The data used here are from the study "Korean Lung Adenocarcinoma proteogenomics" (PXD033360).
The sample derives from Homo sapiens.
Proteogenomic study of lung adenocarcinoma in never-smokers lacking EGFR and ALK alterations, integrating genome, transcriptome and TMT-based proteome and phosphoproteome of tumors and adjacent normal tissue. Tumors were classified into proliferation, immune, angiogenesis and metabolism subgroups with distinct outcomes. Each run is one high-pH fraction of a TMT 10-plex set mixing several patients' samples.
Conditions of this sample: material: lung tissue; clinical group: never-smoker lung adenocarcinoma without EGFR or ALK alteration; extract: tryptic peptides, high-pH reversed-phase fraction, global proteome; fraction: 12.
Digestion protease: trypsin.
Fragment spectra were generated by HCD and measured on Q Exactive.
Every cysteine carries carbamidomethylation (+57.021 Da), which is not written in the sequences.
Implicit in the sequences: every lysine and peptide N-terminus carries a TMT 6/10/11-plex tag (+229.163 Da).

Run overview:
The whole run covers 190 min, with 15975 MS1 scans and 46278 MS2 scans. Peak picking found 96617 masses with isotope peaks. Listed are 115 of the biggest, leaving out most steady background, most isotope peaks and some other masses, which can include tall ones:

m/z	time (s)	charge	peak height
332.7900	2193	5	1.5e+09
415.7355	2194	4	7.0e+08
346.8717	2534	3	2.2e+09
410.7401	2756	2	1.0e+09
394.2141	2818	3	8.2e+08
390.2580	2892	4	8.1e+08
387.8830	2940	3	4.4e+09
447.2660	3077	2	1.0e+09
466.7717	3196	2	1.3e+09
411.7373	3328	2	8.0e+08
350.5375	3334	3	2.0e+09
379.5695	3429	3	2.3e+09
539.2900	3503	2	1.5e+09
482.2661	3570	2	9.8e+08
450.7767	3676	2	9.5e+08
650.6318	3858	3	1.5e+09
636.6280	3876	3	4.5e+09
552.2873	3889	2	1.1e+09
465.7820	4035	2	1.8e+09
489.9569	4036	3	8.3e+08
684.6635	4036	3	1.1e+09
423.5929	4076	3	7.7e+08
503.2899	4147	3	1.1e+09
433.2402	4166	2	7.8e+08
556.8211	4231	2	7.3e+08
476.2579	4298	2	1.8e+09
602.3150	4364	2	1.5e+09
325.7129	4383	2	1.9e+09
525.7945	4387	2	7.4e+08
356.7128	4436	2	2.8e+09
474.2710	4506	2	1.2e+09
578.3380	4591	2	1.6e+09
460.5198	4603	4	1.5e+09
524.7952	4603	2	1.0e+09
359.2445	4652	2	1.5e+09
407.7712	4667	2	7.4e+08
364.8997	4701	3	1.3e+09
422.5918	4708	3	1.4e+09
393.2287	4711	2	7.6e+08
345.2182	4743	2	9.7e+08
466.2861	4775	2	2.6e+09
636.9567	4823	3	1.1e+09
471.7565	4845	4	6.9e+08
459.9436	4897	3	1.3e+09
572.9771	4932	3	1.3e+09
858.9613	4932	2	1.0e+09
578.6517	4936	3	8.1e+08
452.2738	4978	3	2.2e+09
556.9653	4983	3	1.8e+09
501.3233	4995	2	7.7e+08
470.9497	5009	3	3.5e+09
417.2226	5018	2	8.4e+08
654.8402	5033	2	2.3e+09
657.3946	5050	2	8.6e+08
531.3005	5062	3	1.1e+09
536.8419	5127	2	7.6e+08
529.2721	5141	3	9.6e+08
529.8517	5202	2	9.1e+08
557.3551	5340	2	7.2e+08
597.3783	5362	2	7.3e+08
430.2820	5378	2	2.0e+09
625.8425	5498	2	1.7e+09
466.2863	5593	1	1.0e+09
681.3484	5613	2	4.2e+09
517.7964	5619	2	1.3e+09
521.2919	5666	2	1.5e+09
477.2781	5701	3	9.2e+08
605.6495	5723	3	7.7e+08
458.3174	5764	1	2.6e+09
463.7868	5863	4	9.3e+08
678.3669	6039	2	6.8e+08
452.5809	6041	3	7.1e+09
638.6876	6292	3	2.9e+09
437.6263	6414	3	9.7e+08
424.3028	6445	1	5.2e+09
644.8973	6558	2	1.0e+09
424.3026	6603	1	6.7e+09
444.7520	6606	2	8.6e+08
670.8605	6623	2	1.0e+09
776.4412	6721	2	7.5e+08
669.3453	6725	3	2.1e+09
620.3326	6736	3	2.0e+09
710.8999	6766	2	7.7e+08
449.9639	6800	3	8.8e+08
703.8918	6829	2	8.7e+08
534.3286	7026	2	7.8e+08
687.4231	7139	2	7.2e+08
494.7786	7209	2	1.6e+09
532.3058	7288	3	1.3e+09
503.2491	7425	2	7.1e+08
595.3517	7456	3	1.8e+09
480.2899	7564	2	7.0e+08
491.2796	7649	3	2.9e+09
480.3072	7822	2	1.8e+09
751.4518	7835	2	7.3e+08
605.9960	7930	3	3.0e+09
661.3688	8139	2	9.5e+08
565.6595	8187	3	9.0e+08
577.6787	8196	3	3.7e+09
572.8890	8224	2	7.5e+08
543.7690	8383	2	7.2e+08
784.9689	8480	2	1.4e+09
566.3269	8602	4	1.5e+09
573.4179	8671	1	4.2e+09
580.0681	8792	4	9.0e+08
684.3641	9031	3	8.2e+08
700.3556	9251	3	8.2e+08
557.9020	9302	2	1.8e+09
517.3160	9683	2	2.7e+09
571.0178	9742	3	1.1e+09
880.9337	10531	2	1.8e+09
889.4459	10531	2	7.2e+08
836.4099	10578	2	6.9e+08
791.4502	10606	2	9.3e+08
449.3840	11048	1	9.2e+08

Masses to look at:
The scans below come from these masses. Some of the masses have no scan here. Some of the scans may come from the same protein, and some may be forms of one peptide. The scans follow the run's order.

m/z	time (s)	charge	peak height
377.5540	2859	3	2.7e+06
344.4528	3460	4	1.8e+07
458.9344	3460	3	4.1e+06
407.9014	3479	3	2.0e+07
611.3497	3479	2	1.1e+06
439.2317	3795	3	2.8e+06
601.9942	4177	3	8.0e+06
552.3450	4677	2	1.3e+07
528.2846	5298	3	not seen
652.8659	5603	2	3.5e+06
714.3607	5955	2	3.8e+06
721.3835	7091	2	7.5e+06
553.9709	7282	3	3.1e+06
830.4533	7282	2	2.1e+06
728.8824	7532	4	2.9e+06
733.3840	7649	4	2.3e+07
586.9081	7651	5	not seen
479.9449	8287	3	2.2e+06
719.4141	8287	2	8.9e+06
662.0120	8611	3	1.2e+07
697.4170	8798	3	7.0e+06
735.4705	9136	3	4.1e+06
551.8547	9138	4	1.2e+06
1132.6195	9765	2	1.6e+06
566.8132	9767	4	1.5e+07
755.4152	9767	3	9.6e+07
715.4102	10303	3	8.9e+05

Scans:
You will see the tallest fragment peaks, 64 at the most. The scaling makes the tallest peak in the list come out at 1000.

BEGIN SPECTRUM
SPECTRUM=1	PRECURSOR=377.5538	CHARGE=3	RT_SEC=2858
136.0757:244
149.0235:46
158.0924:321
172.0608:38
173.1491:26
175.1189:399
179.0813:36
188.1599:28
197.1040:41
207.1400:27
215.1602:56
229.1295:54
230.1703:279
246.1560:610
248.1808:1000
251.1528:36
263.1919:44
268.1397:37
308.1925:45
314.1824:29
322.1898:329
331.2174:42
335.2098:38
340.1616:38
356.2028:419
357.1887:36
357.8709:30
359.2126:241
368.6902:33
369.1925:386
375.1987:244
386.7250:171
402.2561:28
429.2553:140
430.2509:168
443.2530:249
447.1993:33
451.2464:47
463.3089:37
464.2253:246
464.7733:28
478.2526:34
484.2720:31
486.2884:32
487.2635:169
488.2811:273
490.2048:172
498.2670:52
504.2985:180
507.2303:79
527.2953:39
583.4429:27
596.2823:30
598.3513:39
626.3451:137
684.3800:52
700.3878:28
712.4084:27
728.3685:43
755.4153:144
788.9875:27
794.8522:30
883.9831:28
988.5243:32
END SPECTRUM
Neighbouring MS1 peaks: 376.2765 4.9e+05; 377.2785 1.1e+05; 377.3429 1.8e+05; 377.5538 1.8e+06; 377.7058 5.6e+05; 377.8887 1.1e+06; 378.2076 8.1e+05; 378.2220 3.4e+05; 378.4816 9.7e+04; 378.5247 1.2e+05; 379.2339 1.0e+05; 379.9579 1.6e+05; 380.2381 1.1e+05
Ions assigned: y1-NH3 158.0924, y1 175.1189, y2-NH3 229.1295, tag ion 230.1703, y2 246.1560, y5-NH3++ 314.1824, b4++ 322.1898, a1 331.2174, y3-H2O 357.1887, b1 359.2126, y3 375.1987, y7++ 386.7250, a2 402.2561, b2 430.2509, b6++ 443.2530, y4 488.2811, b4-NH3 626.3451, y6-NH3 684.3800, y7-NH3 755.4153
Candidates, best first:
  EAGRIEAR 0.99
Protein: Transmembrane protein 161A (TMEM161A, Q9NX61)

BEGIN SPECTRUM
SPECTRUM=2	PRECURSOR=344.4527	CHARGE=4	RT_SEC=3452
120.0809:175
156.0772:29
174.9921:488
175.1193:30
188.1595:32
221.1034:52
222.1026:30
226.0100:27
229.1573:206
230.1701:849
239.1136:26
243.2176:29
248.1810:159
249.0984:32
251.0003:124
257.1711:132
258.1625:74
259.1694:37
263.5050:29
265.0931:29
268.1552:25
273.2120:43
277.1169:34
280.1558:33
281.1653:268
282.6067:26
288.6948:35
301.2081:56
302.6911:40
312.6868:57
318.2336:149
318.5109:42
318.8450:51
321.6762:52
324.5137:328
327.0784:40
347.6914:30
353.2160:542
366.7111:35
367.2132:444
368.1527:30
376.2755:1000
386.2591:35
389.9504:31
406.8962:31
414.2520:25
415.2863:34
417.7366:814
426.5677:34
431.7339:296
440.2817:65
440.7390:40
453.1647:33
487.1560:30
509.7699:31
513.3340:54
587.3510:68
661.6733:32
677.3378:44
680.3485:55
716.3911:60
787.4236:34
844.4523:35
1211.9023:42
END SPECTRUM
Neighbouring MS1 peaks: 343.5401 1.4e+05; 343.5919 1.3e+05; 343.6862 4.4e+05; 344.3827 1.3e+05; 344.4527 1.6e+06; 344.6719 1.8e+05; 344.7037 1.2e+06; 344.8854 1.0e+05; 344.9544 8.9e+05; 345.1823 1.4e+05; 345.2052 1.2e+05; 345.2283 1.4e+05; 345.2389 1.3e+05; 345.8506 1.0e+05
Ions assigned: immonium F 120.0809, b2++ 229.1573, tag ion 230.1701, y2++ 257.1711, a1 273.2120, b1 301.2081, b3++ 302.6911, y3-H2O++ 312.6868, b4++ 367.2132, y1 376.2755, b5++ 431.7339, b2-NH3 440.2817, y2 513.3340, b3-NH3 587.3510, b4-NH3 716.3911, b5-H2O 844.4523
Candidates, best first:
  ARFEEHK 0.99
Protein: NADH dehydrogenase [ubiquinone] 1 beta subcomplex subunit 9 (NDUFB9, Q9Y6M9)

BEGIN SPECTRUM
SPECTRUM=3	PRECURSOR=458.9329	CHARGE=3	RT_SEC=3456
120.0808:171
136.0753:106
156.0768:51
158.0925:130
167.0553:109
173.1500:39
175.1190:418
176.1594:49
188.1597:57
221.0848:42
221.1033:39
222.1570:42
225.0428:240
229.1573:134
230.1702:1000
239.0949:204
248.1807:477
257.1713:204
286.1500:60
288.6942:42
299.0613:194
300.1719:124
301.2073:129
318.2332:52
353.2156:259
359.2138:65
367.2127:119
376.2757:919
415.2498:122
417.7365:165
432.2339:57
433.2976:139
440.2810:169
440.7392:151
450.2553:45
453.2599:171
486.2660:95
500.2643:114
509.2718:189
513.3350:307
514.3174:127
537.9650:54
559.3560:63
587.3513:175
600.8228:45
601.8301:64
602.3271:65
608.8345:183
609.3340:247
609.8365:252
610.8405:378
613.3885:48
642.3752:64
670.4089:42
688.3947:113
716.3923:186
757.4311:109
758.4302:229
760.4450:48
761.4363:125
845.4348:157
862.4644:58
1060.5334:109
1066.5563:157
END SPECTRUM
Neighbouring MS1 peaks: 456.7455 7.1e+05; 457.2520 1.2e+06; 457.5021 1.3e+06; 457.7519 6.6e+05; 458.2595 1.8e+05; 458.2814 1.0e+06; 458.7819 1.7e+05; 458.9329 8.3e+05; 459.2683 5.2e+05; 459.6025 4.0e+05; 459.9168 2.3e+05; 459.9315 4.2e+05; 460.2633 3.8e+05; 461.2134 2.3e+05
Same neutral mass as scan 2, at another charge and at about the same time. The peaks in common include scan 2's b1, b2++, b4++, y1, y2 and y2++.
Ions assigned: immonium F 120.0808, b2++ 229.1573, tag ion 230.1702, y2++ 257.1713, b1 301.2073, b4++ 367.2127, y1 376.2757, b2-NH3 440.2810, prec-NH3+++ 453.2599, b6++ 500.2643, y2 513.3350, b3-NH3 587.3513, y3 642.3752, b4-NH3 716.3923, b5-NH3 845.4348, b5 862.4644
Candidates, best first:
  ARFEEHK 0.98
Protein: NADH dehydrogenase [ubiquinone] 1 beta subcomplex subunit 9 (NDUFB9, Q9Y6M9)

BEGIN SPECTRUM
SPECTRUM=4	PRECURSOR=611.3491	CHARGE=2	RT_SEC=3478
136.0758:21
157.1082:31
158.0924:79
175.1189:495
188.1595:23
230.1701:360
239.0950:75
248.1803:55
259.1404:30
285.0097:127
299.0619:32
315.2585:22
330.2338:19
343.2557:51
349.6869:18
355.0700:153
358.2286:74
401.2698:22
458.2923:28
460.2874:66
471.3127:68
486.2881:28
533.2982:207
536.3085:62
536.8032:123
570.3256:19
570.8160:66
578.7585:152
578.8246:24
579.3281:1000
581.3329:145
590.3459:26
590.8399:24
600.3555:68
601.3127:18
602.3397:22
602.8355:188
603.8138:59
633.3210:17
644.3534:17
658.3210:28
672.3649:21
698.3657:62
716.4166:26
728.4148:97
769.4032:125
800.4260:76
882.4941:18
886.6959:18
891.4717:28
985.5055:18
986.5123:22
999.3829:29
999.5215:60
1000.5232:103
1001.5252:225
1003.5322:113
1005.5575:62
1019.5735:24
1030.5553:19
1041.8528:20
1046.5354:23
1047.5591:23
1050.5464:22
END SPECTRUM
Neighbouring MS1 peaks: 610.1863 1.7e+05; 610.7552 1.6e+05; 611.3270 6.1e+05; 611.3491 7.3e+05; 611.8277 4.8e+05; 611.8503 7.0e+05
Ions assigned: immonium Y 136.0758, y1-H2O 157.1082, y1-NH3 158.0924, y1 175.1189, tag ion 230.1701, a1 315.2585, b1 343.2557, b2 471.3127, b3 600.3555, prec-H2O++ 602.3397, prec-NH3++ 602.8355, b4 728.4148, b5 891.4717, b6-NH3 1030.5553
Candidates, best first:
  IQEQYRR 0.95
Protein: Ferrochelatase, mitochondrial (FECH, P22830)

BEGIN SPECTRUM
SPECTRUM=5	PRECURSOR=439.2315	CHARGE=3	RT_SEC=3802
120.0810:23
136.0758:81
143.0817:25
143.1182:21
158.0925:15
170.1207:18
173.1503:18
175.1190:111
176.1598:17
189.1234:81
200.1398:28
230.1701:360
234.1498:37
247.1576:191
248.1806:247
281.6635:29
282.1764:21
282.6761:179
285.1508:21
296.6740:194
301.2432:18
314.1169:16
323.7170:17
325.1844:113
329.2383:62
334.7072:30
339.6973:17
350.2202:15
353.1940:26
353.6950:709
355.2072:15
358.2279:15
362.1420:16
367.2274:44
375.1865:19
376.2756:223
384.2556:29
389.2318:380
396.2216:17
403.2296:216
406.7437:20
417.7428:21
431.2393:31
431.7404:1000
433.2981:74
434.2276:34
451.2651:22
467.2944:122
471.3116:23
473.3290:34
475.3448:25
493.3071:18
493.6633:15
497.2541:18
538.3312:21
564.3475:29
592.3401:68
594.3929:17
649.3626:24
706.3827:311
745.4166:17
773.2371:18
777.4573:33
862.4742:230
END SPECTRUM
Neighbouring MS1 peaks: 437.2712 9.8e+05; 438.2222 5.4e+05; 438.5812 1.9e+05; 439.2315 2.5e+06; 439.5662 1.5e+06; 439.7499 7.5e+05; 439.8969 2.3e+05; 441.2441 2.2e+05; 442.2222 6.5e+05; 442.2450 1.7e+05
Ions assigned: immonium Y 136.0758, y1-NH3 158.0925, y1 175.1190, b2 358.2279, a3 493.3071, b5 649.3626, b6 706.3827, b8 862.4742
Candidates, best first:
  AGYGAGVGGGYR at M+2 0.30
Protein: ATP-dependent RNA helicase A (DHX9, Q08211), if the peptide is right

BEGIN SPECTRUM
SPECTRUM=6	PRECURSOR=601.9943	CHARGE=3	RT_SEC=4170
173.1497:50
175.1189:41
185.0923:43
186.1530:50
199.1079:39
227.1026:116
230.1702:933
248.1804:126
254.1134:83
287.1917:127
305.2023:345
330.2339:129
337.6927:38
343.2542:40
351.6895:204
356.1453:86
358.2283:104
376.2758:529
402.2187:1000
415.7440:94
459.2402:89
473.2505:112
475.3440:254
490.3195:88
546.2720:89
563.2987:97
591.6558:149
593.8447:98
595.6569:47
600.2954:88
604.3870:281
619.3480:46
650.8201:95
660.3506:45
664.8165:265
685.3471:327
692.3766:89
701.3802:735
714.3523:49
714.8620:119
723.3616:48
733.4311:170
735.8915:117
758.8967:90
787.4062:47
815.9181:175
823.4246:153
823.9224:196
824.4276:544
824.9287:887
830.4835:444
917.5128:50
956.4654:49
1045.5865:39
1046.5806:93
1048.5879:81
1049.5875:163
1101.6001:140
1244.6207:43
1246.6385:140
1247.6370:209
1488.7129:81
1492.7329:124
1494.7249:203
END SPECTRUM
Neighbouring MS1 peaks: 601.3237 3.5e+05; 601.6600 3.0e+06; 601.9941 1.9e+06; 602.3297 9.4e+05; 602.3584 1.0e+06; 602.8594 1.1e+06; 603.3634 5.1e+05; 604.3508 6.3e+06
Ions assigned: internal PS 185.0923, internal PE-CO 199.1079, internal PE 227.1026, tag ion 230.1702, b1 287.1917, b5++ 351.6895, internal PEE 356.1453, y1 376.2758, b2 402.2187, y5++ 415.7440, b3 459.2402, y2 475.3440, b4 546.2720, prec-H2O+++ 595.6569, b10++ 600.2954, y3 604.3870, b11++ 664.8165, b5-NH3 685.3471, y11-H2O++ 692.3766, y11++ 701.3802, b12++ 714.3523, y4 733.4311, y12++ 758.8967, y5 830.4835, y6 917.5128, b8-NH3 956.4654, y8 1101.6001
Candidates, best first:
  GN[+0.9840]GSRPSSPEEVK at M+1 0.90
Protein: Collagen alpha-1(XIV) chain (COL14A1, Q05707)

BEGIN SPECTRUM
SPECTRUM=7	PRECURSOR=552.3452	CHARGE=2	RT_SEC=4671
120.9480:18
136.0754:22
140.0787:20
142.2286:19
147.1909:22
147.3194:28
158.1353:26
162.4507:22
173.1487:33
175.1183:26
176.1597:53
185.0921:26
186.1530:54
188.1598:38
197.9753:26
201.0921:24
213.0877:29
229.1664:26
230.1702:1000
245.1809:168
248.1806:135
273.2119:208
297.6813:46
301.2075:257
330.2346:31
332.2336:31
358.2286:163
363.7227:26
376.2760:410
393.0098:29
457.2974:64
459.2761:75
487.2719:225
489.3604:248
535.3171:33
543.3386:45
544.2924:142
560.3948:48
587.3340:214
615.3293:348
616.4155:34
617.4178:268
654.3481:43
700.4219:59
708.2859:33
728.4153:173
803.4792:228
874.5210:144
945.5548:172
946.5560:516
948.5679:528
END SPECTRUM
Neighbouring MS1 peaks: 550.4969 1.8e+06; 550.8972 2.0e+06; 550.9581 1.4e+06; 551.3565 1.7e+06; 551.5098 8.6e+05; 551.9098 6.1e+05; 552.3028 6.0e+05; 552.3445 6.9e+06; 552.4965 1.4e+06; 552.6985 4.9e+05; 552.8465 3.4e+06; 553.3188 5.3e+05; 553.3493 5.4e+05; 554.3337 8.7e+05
Ions assigned: tag ion 230.1702, a1 273.2119, b1 301.2075, a2 330.2346, b2 358.2286, y1 376.2760, a3 459.2761, b3 487.2719, y2 489.3604, prec-H2O++ 543.3386, b4 544.2924, y3 560.3948, a5 587.3340, b5 615.3293, y4 617.4178, a6 700.4219, b6 728.4153, y6 803.4792
Candidates, best first:
  AGEGALK 0.99
Protein: Elongation factor G, mitochondrial (GFM1, Q96RP9) (or a close relative)

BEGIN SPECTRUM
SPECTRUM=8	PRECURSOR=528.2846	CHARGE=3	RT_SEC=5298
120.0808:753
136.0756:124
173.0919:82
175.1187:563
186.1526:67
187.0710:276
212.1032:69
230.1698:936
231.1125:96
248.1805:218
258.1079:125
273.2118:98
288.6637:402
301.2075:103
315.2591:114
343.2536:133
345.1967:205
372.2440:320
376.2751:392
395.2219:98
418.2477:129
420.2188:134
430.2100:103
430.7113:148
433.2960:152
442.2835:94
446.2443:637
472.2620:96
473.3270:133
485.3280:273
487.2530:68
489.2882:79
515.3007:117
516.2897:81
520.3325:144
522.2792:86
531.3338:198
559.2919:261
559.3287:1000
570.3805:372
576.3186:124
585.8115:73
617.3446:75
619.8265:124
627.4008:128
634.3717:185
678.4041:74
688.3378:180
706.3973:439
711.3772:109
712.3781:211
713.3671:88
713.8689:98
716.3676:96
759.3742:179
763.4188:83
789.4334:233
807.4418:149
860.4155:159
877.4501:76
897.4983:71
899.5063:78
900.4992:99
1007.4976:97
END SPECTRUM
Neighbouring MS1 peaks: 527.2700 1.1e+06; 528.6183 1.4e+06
Ions assigned: immonium F 120.0808, internal TA 173.0919, y1 175.1187, tag ion 230.1698, y5++ 288.6637, b1 345.1967, a2 418.2477, y8-NH3++ 430.7113, b2 446.2443, y4-NH3 472.2620, y4 489.2882, prec-H2O+++ 522.2792, a3 531.3338, y5-NH3 559.2919, b3 559.3287, y5 576.3186, y11++ 619.8265, a4 678.4041, y6-NH3 688.3378, b4 706.3973, y7-NH3 759.3742, b5-H2O 789.4334, b5 807.4418, y8-NH3 860.4155, y8 877.4501, y9-NH3 1007.4976
Candidates, best first:
  DTLFTAESGTRR 0.99
Protein: Collagen alpha-1(XIV) chain (COL14A1, Q05707)

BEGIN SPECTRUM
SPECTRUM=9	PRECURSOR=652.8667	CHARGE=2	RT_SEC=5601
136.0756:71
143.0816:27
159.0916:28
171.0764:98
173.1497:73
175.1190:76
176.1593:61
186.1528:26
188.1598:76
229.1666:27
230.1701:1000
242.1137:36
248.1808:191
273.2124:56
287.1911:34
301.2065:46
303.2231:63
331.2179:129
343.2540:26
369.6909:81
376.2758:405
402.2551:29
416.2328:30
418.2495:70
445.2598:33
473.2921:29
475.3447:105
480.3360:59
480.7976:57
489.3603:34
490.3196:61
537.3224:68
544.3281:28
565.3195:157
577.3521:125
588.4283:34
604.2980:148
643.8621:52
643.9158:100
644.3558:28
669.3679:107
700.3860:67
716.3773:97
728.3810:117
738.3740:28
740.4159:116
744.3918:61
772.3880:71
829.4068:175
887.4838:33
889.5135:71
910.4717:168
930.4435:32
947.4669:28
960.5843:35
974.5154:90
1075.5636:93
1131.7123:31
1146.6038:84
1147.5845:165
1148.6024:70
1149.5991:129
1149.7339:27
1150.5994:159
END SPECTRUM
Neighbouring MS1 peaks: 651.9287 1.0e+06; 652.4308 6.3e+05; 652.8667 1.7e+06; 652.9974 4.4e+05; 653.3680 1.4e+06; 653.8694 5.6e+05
Ions assigned: immonium Y 136.0756, tag ion 230.1701, a1 303.2231, b1 331.2179, y1 376.2758, b2 418.2495, y2-NH3 473.2921, y2 490.3196, a3 537.3224, b3 565.3195, y3 577.3521, prec-H2O++ 643.8621, prec-NH3++ 644.3558, a4 700.3860, b4 728.3810, y4 740.4159, y5 887.4838, y6 974.5154
Candidates, best first:
  TSFYSNK 0.99
Protein: Structural maintenance of chromosomes protein 5 (SMC5, Q8IY18)

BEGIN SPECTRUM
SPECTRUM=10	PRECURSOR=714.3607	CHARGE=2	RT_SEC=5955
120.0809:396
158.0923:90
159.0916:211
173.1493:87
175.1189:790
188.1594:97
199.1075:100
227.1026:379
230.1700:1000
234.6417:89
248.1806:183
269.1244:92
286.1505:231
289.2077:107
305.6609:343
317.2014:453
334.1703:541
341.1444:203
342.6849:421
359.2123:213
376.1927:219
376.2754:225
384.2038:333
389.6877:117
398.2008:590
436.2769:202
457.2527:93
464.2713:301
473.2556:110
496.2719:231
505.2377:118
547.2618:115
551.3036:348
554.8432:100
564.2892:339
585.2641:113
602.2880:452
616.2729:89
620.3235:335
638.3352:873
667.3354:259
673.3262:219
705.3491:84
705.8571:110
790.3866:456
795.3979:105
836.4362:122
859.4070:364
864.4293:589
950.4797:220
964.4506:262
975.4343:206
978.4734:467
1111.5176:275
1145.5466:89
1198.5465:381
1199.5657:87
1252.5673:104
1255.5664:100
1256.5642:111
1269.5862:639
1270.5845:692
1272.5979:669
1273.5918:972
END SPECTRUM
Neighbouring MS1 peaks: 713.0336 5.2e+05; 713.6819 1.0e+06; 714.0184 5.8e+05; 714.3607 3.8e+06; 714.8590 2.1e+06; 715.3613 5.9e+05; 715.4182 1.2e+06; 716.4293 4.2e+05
Ions assigned: immonium F 120.0809, y1-NH3 158.0923, y1 175.1189, tag ion 230.1700, y2-NH3 286.1505, a1 289.2077, b1 317.2014, internal PEN 341.1444, a2 436.2769, b2 464.2713, y4-NH3 547.2618, b3 551.3036, y4 564.2892, internal PENFQ 616.2729, b4-H2O 620.3235, b4 638.3352, prec-H2O++ 705.3491, prec-H2O++ isotope 705.8571, y6 790.3866, a6 836.4362, y7-H2O 859.4070, b6 864.4293, a7 950.4797, y8 964.4506, b7 978.4734, y9 1111.5176
Candidates, best first:
  SFSSPENFQR 0.99
Protein: RNA-binding protein 7 (RBM7, Q9Y580)

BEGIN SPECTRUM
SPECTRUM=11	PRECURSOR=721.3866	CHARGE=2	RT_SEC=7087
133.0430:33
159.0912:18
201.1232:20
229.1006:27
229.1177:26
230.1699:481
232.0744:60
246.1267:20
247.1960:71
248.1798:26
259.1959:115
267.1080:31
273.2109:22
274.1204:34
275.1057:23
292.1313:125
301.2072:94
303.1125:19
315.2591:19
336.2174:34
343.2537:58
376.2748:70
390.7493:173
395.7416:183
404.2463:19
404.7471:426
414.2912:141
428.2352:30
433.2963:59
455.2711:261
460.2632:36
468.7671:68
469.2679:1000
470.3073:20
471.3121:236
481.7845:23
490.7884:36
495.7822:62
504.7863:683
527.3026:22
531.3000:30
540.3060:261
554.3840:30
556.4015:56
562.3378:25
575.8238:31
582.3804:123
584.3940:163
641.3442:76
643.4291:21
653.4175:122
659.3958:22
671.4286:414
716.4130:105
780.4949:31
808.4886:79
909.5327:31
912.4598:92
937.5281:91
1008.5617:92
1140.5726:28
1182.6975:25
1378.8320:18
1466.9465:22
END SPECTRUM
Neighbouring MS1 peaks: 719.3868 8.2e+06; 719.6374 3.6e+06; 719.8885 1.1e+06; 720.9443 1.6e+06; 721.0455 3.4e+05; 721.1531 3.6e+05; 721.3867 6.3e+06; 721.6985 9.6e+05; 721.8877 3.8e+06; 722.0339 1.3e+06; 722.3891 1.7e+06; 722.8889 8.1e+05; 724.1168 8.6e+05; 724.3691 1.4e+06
Ions assigned: immonium C(cam) 133.0430, internal IS 201.1232, tag ion 230.1699, internal AC 232.0744, internal HE 267.1080, y2-H2O 274.1204, y2 292.1313, internal AAC 303.1125, a1 315.2591, b1 343.2537, b5-H2O++ 395.7416, b5++ 404.7471, b6-H2O++ 460.2632, b6++ 469.2679, b2 471.3121, b7-H2O++ 495.7822, b7++ 504.7863, b8-H2O++ 531.3000, b8++ 540.3060, a3 556.4015, b9++ 575.8238, b3 584.3940, a4 643.4291, b4-H2O 653.4175, b4 671.4286, a5 780.4949, b5 808.4886, a6 909.5327, b6 937.5281, b7 1008.5617
Candidates, best first:
  LQISHEAAACI 0.99
Protein: ATP-dependent RNA helicase A (DHX9, Q08211)

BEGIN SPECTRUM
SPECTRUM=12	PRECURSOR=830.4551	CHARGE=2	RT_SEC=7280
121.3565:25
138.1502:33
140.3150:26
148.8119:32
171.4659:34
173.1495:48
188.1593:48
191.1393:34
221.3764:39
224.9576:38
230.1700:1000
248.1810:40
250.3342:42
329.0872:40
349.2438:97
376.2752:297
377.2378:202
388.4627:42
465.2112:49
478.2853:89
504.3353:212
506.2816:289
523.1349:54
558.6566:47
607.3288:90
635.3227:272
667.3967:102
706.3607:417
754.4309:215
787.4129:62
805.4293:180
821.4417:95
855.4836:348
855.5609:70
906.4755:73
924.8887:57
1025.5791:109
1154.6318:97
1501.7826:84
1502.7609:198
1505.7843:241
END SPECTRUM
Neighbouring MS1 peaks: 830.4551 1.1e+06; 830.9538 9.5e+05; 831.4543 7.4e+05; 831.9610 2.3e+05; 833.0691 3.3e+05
Ions assigned: tag ion 230.1700, a1 349.2438, y1 376.2752, b1 377.2378, a2 478.2853, y2 504.3353, b2 506.2816, a3 607.3288, b3 635.3227, y3 667.3967, b4 706.3607, y4 754.4309, b5-H2O 787.4129, b5 805.4293, prec-H2O++ 821.4417, y5 855.4836, b6 906.4755, y7 1025.5791, y8 1154.6318
Candidates, best first:
  FEEAVTSYQK 0.99
Protein: Small glutamine-rich tetratricopeptide repeat-containing protein beta (SGTB, Q96EQ0)

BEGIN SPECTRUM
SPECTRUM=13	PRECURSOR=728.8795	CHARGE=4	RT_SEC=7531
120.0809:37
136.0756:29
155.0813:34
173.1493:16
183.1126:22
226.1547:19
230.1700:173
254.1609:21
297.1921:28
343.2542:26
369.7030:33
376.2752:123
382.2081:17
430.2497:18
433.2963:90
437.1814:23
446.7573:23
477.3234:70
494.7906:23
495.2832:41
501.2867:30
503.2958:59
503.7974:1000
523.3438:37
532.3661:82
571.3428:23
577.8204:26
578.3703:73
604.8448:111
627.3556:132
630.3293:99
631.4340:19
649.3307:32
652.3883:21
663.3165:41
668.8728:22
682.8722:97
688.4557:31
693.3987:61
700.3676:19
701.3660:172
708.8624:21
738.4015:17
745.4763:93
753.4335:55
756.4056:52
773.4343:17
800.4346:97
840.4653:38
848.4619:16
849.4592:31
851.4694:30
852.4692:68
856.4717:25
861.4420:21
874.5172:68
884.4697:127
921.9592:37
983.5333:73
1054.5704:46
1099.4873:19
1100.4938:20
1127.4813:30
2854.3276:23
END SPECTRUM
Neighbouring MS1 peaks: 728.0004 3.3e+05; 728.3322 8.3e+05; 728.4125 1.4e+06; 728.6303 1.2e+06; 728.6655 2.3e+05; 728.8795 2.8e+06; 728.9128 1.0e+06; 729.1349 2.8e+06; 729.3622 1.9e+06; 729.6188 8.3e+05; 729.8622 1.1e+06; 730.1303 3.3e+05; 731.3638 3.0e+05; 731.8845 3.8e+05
Ions assigned: immonium F 120.0809, tag ion 230.1700, internal PR 254.1609, b1 343.2542, y1 376.2752, y5-NH3++ 446.7573, y6-H2O++ 494.7906, y6-NH3++ 495.2832, y6++ 503.7974, y2 523.3438, y3 652.3883, b6-H2O 738.4015, y4 753.4335, b6 756.4056, a7 856.4717, b7 884.4697, b8 983.5333, b9 1054.5704
Candidates, best first:
  IGTD[-18.0106]GTQVAM[+15.9949]VQFTDDPRTEFK 0.30
Protein: Collagen alpha-1(XIV) chain (COL14A1, Q05707), if the peptide is right

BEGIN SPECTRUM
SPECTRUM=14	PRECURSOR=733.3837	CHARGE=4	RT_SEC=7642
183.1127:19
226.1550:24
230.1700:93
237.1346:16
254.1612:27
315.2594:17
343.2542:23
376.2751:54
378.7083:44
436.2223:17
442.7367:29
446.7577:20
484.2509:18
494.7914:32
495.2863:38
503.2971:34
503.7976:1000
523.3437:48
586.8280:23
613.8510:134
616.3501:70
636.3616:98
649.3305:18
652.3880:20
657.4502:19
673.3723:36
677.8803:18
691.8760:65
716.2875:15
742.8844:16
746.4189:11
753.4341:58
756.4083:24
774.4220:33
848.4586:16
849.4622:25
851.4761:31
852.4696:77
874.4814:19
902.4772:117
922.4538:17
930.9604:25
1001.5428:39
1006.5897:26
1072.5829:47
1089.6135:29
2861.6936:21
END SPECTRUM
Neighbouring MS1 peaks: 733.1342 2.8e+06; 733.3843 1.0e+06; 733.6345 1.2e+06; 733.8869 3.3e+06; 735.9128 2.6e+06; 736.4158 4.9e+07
Ions assigned: tag ion 230.1700, internal PR 254.1612, a1 315.2594, b1 343.2542, y1 376.2751, y5-NH3++ 446.7577, internal PRTE 484.2509, y6-H2O++ 494.7914, y6-NH3++ 495.2863, y6++ 503.7976, y2 523.3437, b4 616.3501, y3 652.3880, b5 673.3723, y10++ 742.8844, a6 746.4189, y4 753.4341, b6-H2O 756.4083, b6 774.4220, a7 874.4814, b7 902.4772, b8 1001.5428, y6 1006.5897, b9 1072.5829
Candidates, best first:
  IGTDGTQVAM[+15.9949]VQFTDDPRTEFK 0.90
Protein: Collagen alpha-1(XIV) chain (COL14A1, Q05707)

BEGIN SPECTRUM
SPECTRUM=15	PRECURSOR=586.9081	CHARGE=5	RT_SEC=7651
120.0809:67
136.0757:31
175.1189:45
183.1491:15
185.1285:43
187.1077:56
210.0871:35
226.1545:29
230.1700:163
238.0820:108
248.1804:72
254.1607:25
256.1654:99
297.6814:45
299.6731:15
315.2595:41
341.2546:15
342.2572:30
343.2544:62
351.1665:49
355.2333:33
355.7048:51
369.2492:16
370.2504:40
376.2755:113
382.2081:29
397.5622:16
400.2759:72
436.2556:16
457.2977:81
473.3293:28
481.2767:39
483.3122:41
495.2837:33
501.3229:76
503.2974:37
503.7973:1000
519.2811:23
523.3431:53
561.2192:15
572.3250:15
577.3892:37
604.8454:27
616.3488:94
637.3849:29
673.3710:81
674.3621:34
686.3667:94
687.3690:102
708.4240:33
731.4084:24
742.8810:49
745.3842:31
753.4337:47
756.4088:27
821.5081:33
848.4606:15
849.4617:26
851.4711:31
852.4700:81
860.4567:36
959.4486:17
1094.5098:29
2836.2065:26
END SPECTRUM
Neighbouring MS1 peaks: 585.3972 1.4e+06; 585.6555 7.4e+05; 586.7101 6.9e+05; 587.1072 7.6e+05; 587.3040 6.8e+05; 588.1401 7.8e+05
Same neutral mass as scan 14, in a different charge state and at about the same time. The peaks in common include that scan's b1, b4, b5, y1, y2, y4, y6++ and y10++.
Ions assigned: immonium F 120.0809, tag ion 230.1700, internal PR 254.1607, a1 315.2595, b1 343.2544, y1 376.2755, b2 400.2759, a3 473.3293, b3-H2O 483.3122, y6-NH3++ 495.2837, b3 501.3229, y6++ 503.7973, y2 523.3431, b4 616.3488, b5 673.3710, y10++ 742.8810, y4 753.4337, b6-H2O 756.4088
Candidates, best first:
  IGTDGTQVAM[+15.9949]VQFTDDPRTEFK 0.90
Protein: Collagen alpha-1(XIV) chain (COL14A1, Q05707)

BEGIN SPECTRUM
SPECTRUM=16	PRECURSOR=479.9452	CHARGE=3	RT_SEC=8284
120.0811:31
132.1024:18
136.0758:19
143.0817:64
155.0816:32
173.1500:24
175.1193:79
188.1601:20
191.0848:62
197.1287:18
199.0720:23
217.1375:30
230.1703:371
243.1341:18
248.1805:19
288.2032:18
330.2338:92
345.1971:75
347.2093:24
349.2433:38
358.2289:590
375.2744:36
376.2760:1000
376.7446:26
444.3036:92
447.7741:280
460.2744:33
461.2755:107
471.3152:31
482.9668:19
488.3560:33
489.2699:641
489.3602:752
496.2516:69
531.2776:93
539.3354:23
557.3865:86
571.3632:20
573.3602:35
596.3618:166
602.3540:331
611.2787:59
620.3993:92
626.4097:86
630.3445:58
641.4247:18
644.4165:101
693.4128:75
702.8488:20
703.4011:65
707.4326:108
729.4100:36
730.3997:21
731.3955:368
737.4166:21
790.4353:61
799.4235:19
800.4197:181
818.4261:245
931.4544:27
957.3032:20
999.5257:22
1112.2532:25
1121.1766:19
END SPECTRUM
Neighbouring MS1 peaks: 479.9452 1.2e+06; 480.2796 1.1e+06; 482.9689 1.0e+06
Ions assigned: tag ion 230.1703, y1 376.2760, y2 489.3602, b3 571.3632, y3 620.3993, a4 703.4011, y4 707.4326, b4 731.3955, a5 790.4353, b5-H2O 800.4197, b5 818.4261, b6-H2O 931.4544
Candidates, best first:
  IDLCSMLK 0.95
Protein: A-kinase anchor protein 7 isoform gamma (AKAP7, Q9P0M2)

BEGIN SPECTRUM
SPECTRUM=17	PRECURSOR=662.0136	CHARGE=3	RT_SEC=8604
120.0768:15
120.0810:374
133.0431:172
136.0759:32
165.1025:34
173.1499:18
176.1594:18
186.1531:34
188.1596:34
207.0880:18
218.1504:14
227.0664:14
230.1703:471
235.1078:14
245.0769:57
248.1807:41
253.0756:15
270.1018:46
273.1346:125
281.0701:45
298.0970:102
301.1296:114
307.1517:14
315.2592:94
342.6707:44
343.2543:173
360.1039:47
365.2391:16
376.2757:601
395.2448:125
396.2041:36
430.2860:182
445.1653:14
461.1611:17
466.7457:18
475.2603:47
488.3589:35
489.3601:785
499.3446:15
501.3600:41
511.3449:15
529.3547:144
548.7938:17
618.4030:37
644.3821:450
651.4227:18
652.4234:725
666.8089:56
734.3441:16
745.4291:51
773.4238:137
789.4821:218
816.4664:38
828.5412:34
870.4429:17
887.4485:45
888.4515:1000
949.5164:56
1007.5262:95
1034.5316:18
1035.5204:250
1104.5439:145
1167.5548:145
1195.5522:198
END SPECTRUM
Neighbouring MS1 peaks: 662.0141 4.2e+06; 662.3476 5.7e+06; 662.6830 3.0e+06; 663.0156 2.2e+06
Ions assigned: immonium F 120.0810, immonium C(cam) 133.0431, immonium Y 136.0759, internal DE-H2O 227.0664, tag ion 230.1703, internal DE 245.0769, internal CH-CO 270.1018, internal HY-CO 273.1346, internal CH 298.0970, internal HY 301.1296, a1 315.2592, b1 343.2543, internal DED 360.1039, y1 376.2757, y4++ 395.2448, b2 430.2860, internal FCH 445.1653, internal CHY 461.1611, y5-NH3++ 466.7457, y5++ 475.2603, y2 489.3601, a3 501.3600, b3-H2O 511.3449, b3 529.3547, y6++ 548.7938, b4 644.3821, y3 652.4234, b9++ 666.8089, a5 745.4291, b5 773.4238, y4 789.4821, b6-H2O 870.4429, b6 888.4515, y5 949.5164, a7 1007.5262, b7 1035.5204, a8 1167.5548, b8 1195.5522
Candidates, best first:
  LSVDEDFCHYLK 0.99
Protein: Transmembrane protein 87B (TMEM87B, Q96K49)

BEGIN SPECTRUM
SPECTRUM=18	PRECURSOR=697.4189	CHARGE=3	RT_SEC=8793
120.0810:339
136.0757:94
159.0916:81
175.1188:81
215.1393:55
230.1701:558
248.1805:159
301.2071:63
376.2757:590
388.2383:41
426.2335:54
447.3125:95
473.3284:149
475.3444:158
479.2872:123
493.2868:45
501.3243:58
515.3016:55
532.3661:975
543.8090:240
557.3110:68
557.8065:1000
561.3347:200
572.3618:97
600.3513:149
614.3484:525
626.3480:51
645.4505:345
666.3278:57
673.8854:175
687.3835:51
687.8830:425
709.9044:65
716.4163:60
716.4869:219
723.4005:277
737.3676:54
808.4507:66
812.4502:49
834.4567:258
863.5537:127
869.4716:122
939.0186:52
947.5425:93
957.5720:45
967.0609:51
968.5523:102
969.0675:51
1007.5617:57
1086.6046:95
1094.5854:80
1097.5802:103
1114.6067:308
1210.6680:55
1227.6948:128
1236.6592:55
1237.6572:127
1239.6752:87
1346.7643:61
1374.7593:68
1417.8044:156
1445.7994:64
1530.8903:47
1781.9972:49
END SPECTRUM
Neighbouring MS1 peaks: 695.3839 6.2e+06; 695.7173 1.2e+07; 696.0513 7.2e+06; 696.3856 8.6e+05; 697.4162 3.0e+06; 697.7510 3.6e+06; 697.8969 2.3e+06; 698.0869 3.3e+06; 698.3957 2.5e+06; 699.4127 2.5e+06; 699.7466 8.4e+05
Ions assigned: immonium F 120.0810, tag ion 230.1701, y1 376.2757, y2 475.3444, b7++ 493.2868, y3 532.3661, b8++ 557.8065, b9++ 614.3484, y4 645.4505, b10++ 687.8830, y5 716.4869, b11++ 723.4005, b13++ 808.4507, b5-NH3 812.4502, y6 863.5537, b6-NH3 869.4716, a8 1086.6046, b8-NH3 1097.5802, b8 1114.6067, b9-NH3 1210.6680, b9 1227.6948, a10 1346.7643, b10 1374.7593, a11 1417.8044, b11 1445.7994
Candidates, best first:
  NLRESGVELFAIGVK 0.99
Protein: Collagen alpha-1(XIV) chain (COL14A1, Q05707)

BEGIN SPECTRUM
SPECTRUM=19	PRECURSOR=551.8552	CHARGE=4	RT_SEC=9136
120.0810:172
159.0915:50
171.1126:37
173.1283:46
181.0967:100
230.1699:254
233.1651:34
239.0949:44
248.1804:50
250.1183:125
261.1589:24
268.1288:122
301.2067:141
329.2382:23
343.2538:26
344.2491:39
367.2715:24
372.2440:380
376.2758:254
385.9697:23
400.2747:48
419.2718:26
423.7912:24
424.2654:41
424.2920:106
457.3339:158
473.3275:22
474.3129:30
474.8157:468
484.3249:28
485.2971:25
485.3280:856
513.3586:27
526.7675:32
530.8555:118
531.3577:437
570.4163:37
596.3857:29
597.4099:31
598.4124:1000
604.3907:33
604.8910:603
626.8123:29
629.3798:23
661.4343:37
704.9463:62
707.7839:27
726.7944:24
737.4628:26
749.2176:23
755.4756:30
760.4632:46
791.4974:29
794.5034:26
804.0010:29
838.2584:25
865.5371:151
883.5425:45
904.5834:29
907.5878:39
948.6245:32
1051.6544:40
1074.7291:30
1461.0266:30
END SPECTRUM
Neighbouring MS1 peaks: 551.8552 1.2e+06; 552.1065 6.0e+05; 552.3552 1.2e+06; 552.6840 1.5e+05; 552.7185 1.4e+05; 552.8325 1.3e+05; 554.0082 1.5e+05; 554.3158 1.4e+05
Ions assigned: immonium F 120.0810, tag ion 230.1699, internal IF-CO 233.1651, internal IF 261.1589, b1 301.2067, a2 344.2491, y2++ 367.2715, b2 372.2440, y1 376.2758, y3++ 424.2920, a3 457.3339, y4++ 474.8157, b3 485.3280, y5++ 531.3577, a4 570.4163, b4 598.4124, y6++ 604.8910, y7++ 661.4343, y8++ 704.9463, y9++ 755.4756, y10++ 804.0010, b7-H2O 865.5371, b7 883.5425, y4 948.6245
Candidates, best first:
  AAILPTSIFLTNKK 0.99
Protein: Protein arginine N-methyltransferase 5 (PRMT5, O14744)

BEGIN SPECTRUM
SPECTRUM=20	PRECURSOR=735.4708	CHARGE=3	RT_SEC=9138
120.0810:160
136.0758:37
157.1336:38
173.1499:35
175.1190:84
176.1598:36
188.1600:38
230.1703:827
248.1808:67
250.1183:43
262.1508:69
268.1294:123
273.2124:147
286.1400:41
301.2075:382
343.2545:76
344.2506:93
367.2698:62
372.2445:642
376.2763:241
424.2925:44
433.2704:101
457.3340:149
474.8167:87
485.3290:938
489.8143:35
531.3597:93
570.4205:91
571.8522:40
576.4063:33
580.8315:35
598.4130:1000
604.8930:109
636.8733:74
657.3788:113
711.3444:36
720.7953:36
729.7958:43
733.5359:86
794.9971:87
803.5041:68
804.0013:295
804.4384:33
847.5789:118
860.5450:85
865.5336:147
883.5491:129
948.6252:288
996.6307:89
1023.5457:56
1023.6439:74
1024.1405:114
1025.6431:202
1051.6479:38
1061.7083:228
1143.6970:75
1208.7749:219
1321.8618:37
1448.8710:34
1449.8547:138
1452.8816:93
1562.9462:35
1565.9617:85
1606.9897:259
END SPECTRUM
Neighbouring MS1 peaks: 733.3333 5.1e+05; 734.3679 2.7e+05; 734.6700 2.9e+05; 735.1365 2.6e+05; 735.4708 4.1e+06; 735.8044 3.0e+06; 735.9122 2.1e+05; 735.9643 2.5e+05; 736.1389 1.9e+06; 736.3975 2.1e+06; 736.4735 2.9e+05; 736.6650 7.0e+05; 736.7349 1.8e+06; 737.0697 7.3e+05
The same neutral mass as scan 19, in a different charge state and at about the same time. Recurring here: scan 19's y1, y2++, y3++, y4, y4++, y5++, y6++ and y10++.
Ions assigned: immonium F 120.0810, tag ion 230.1703, internal PTS-H2O 268.1294, a1 273.2124, internal PTS 286.1400, b1 301.2075, a2 344.2506, y2++ 367.2698, b2 372.2445, y1 376.2763, y3++ 424.2925, a3 457.3340, y4++ 474.8167, b3 485.3290, y5++ 531.3597, a4 570.4205, b4 598.4130, y6++ 604.8930, prec-NH3+++ 729.7958, y2 733.5359, y10-H2O++ 794.9971, y10++ 804.0013, y3 847.5789, y11++ 860.5450, b7-H2O 865.5336, b7 883.5491, y4 948.6252, b8 996.6307, y5 1061.7083, b9 1143.6970, y6 1208.7749, y7 1321.8618, y10 1606.9897
Candidates, best first:
  AAILPTSIFLTNKK 0.99
Protein: Protein arginine N-methyltransferase 5 (PRMT5, O14744)

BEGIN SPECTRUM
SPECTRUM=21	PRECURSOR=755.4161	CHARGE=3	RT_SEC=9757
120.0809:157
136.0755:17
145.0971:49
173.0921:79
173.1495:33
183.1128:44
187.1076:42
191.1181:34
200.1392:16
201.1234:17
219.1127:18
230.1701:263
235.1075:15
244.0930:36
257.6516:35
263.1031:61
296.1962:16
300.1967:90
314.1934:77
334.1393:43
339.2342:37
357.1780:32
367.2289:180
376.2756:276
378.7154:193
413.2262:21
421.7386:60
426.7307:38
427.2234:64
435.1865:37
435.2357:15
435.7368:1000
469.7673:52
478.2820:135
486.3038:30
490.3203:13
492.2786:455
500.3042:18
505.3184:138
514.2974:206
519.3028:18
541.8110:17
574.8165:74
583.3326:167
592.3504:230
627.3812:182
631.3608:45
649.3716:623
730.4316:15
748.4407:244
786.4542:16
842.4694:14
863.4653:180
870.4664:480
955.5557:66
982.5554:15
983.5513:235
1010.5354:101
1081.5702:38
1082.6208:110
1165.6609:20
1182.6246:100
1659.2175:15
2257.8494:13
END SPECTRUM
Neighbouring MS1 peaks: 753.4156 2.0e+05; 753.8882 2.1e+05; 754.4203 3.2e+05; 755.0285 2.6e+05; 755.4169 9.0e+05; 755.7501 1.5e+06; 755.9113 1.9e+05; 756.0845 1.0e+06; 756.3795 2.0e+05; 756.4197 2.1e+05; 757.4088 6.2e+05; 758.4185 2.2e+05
Ions assigned: immonium F 120.0809, internal TA-CO 145.0971, internal TA 173.0921, internal VT-H2O 183.1128, internal AF-CO 191.1181, internal VT 201.1234, internal AF 219.1127, tag ion 230.1701, internal FD-CO 235.1075, internal EN 244.0930, b2++ 257.6516, internal FD 263.1031, b3++ 314.1934, internal AFD 334.1393, a1 339.2342, internal LEN 357.1780, b1 367.2289, y1 376.2756, b4++ 378.7154, b5-H2O++ 426.7307, b5-NH3++ 427.2234, internal TAFD 435.1865, b5++ 435.7368, a2 486.3038, b6++ 492.2786, y2 505.3184, b2 514.2974, b7++ 541.8110, b8-H2O++ 583.3326, y3 592.3504, b3 627.3812, y4-H2O 631.3608, y4 649.3716, y5-H2O 730.4316, y5 748.4407, a5 842.4694, y6 863.4653, b5 870.4664, a6 955.5557, b6 983.5513, y7 1010.5354, y8 1081.5702, b7 1082.6208, b8-H2O 1165.6609, y9 1182.6246
Candidates, best first:
  HFLENLVTAFDVGSEK 0.99
Protein: Collagen alpha-1(XIV) chain (COL14A1, Q05707)

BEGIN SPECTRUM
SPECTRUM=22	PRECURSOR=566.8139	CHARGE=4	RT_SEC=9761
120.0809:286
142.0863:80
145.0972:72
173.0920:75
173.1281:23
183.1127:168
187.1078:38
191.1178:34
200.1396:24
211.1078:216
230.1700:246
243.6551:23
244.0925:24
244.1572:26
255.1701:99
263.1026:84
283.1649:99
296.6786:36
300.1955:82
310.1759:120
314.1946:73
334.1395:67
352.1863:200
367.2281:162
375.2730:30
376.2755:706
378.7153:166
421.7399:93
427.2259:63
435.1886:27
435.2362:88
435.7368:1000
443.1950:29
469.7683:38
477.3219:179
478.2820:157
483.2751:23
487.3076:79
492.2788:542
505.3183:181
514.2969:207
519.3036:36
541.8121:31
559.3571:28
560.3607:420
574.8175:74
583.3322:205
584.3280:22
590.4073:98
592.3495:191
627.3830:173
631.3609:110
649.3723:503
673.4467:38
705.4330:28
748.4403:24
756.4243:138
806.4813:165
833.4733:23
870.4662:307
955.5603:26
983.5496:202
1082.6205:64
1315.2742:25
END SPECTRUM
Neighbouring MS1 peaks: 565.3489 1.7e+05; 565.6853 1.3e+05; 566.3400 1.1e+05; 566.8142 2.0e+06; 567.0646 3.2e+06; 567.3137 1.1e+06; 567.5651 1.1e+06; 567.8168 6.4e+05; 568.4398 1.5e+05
Same neutral mass as scan 21, at another charge and at about the same time. Recurring here: that scan's b6++, b7, b7++, y1, y2, y3, y4 and y5.
Ions assigned: immonium F 120.0809, internal TA-CO 145.0972, internal TA 173.0920, tag ion 230.1700, internal EN 244.0925, y2-H2O++ 244.1572, internal FD 263.1026, y3++ 296.6786, b3++ 314.1946, internal AFD 334.1395, b1 367.2281, y1 376.2755, b4++ 378.7153, b5-NH3++ 427.2259, internal TAFD 435.1886, b5++ 435.7368, b6-H2O++ 483.2751, y2-H2O 487.3076, b6++ 492.2788, y2 505.3183, b2 514.2969, b7++ 541.8121, b8-H2O++ 583.3322, y3 592.3495, b3 627.3830, y4-H2O 631.3609, y4 649.3723, y5 748.4403, b4 756.4243, b5 870.4662, a6 955.5603, b6 983.5496, b7 1082.6205
Candidates, best first:
  HFLENLVTAFDVGSEK 0.99
Protein: Collagen alpha-1(XIV) chain (COL14A1, Q05707)

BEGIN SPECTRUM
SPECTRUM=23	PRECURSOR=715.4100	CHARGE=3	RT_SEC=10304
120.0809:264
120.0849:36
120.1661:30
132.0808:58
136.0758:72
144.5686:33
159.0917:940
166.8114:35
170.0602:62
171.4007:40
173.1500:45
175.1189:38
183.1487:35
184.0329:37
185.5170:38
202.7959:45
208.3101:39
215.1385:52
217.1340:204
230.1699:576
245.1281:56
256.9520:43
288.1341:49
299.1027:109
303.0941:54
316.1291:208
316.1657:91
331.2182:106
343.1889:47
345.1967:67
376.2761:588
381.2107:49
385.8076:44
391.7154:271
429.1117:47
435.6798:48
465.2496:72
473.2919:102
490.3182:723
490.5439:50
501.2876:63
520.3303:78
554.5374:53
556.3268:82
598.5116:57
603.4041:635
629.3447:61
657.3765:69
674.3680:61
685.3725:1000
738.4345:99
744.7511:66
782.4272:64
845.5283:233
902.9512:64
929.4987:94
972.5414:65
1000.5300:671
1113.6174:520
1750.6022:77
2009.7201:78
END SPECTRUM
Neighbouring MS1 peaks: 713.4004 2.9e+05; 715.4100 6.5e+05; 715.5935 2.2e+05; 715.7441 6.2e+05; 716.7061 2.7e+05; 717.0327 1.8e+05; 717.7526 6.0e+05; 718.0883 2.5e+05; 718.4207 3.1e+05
Ions assigned: immonium F 120.0809, immonium W 159.0917, internal PF-CO 217.1340, tag ion 230.1699, internal PF 245.1281, internal WE-CO 288.1341, internal WE 316.1291, internal PFA 316.1657, b1 331.2182, y1 376.2761, y2-NH3 473.2919, y2 490.3182, b3 556.3268, y3 603.4041, a4 657.3765, b4 685.3725, b5 782.4272, y5 845.5283, b6 929.4987, a7 972.5414, b7 1000.5300, b8 1113.6174
Candidates, best first:
  TPQEPFALWEILNK 0.99
Protein: Collagen alpha-1(XIV) chain (COL14A1, Q05707)

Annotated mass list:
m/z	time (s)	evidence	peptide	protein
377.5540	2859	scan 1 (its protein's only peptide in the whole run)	EAGRIEAR	TMEM161A (rests on one peptide)
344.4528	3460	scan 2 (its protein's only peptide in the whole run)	ARFEEHK	NDUFB9 (rests on one peptide)
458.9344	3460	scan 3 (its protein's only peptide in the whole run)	ARFEEHK	NDUFB9 (rests on one peptide)
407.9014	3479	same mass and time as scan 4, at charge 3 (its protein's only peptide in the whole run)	IQEQYRR	FECH (rests on one peptide)
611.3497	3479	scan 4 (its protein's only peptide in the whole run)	IQEQYRR	FECH (rests on one peptide)
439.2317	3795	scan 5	AGYGAGVGGGYR at M+2 (only a guess)	DHX9, if the peptide is right
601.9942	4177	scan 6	GN[+0.9840]GSRPSSPEEVK at M+1	COL14A1
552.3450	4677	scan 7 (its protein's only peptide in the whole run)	AGEGALK	GFM1 (or a close relative) (rests on one peptide)
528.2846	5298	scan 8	DTLFTAESGTRR	COL14A1
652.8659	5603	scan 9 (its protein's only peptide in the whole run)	TSFYSNK	SMC5 (rests on one peptide)
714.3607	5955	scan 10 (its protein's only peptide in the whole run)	SFSSPENFQR	RBM7 (rests on one peptide)
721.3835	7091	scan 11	LQISHEAAACI	DHX9
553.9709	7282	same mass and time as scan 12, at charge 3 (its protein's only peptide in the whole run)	FEEAVTSYQK	SGTB (rests on one peptide)
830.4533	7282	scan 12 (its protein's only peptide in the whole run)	FEEAVTSYQK	SGTB (rests on one peptide)
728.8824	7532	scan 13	IGTD[-18.0106]GTQVAM[+15.9949]VQFTDDPRTEFK (only a guess)	COL14A1, if the peptide is right
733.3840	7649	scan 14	IGTDGTQVAM[+15.9949]VQFTDDPRTEFK	COL14A1
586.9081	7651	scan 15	IGTDGTQVAM[+15.9949]VQFTDDPRTEFK	COL14A1
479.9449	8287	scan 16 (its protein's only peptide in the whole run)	IDLCSMLK	AKAP7 (rests on one peptide)
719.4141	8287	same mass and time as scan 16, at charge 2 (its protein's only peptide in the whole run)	IDLCSMLK	AKAP7 (rests on one peptide)
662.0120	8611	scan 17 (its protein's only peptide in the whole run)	LSVDEDFCHYLK	TMEM87B (rests on one peptide)
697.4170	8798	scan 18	NLRESGVELFAIGVK	COL14A1
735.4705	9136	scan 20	AAILPTSIFLTNKK	PRMT5
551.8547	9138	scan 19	AAILPTSIFLTNKK	PRMT5
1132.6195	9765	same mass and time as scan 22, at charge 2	HFLENLVTAFDVGSEK	COL14A1
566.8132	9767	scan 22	HFLENLVTAFDVGSEK	COL14A1
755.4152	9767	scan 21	HFLENLVTAFDVGSEK	COL14A1
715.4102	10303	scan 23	TPQEPFALWEILNK	COL14A1

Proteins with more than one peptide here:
- Scans 6, 8, 14, 15, 18, 21, 22 and 23: 6 peptides of Collagen alpha-1(XIV) chain (COL14A1, Q05707). These scans cover residues 136-148, 179-194, 281-295, 1065-1086, 1121-1132 and 1298-1311 of its 1796 residues. Scan 13 may belong here too.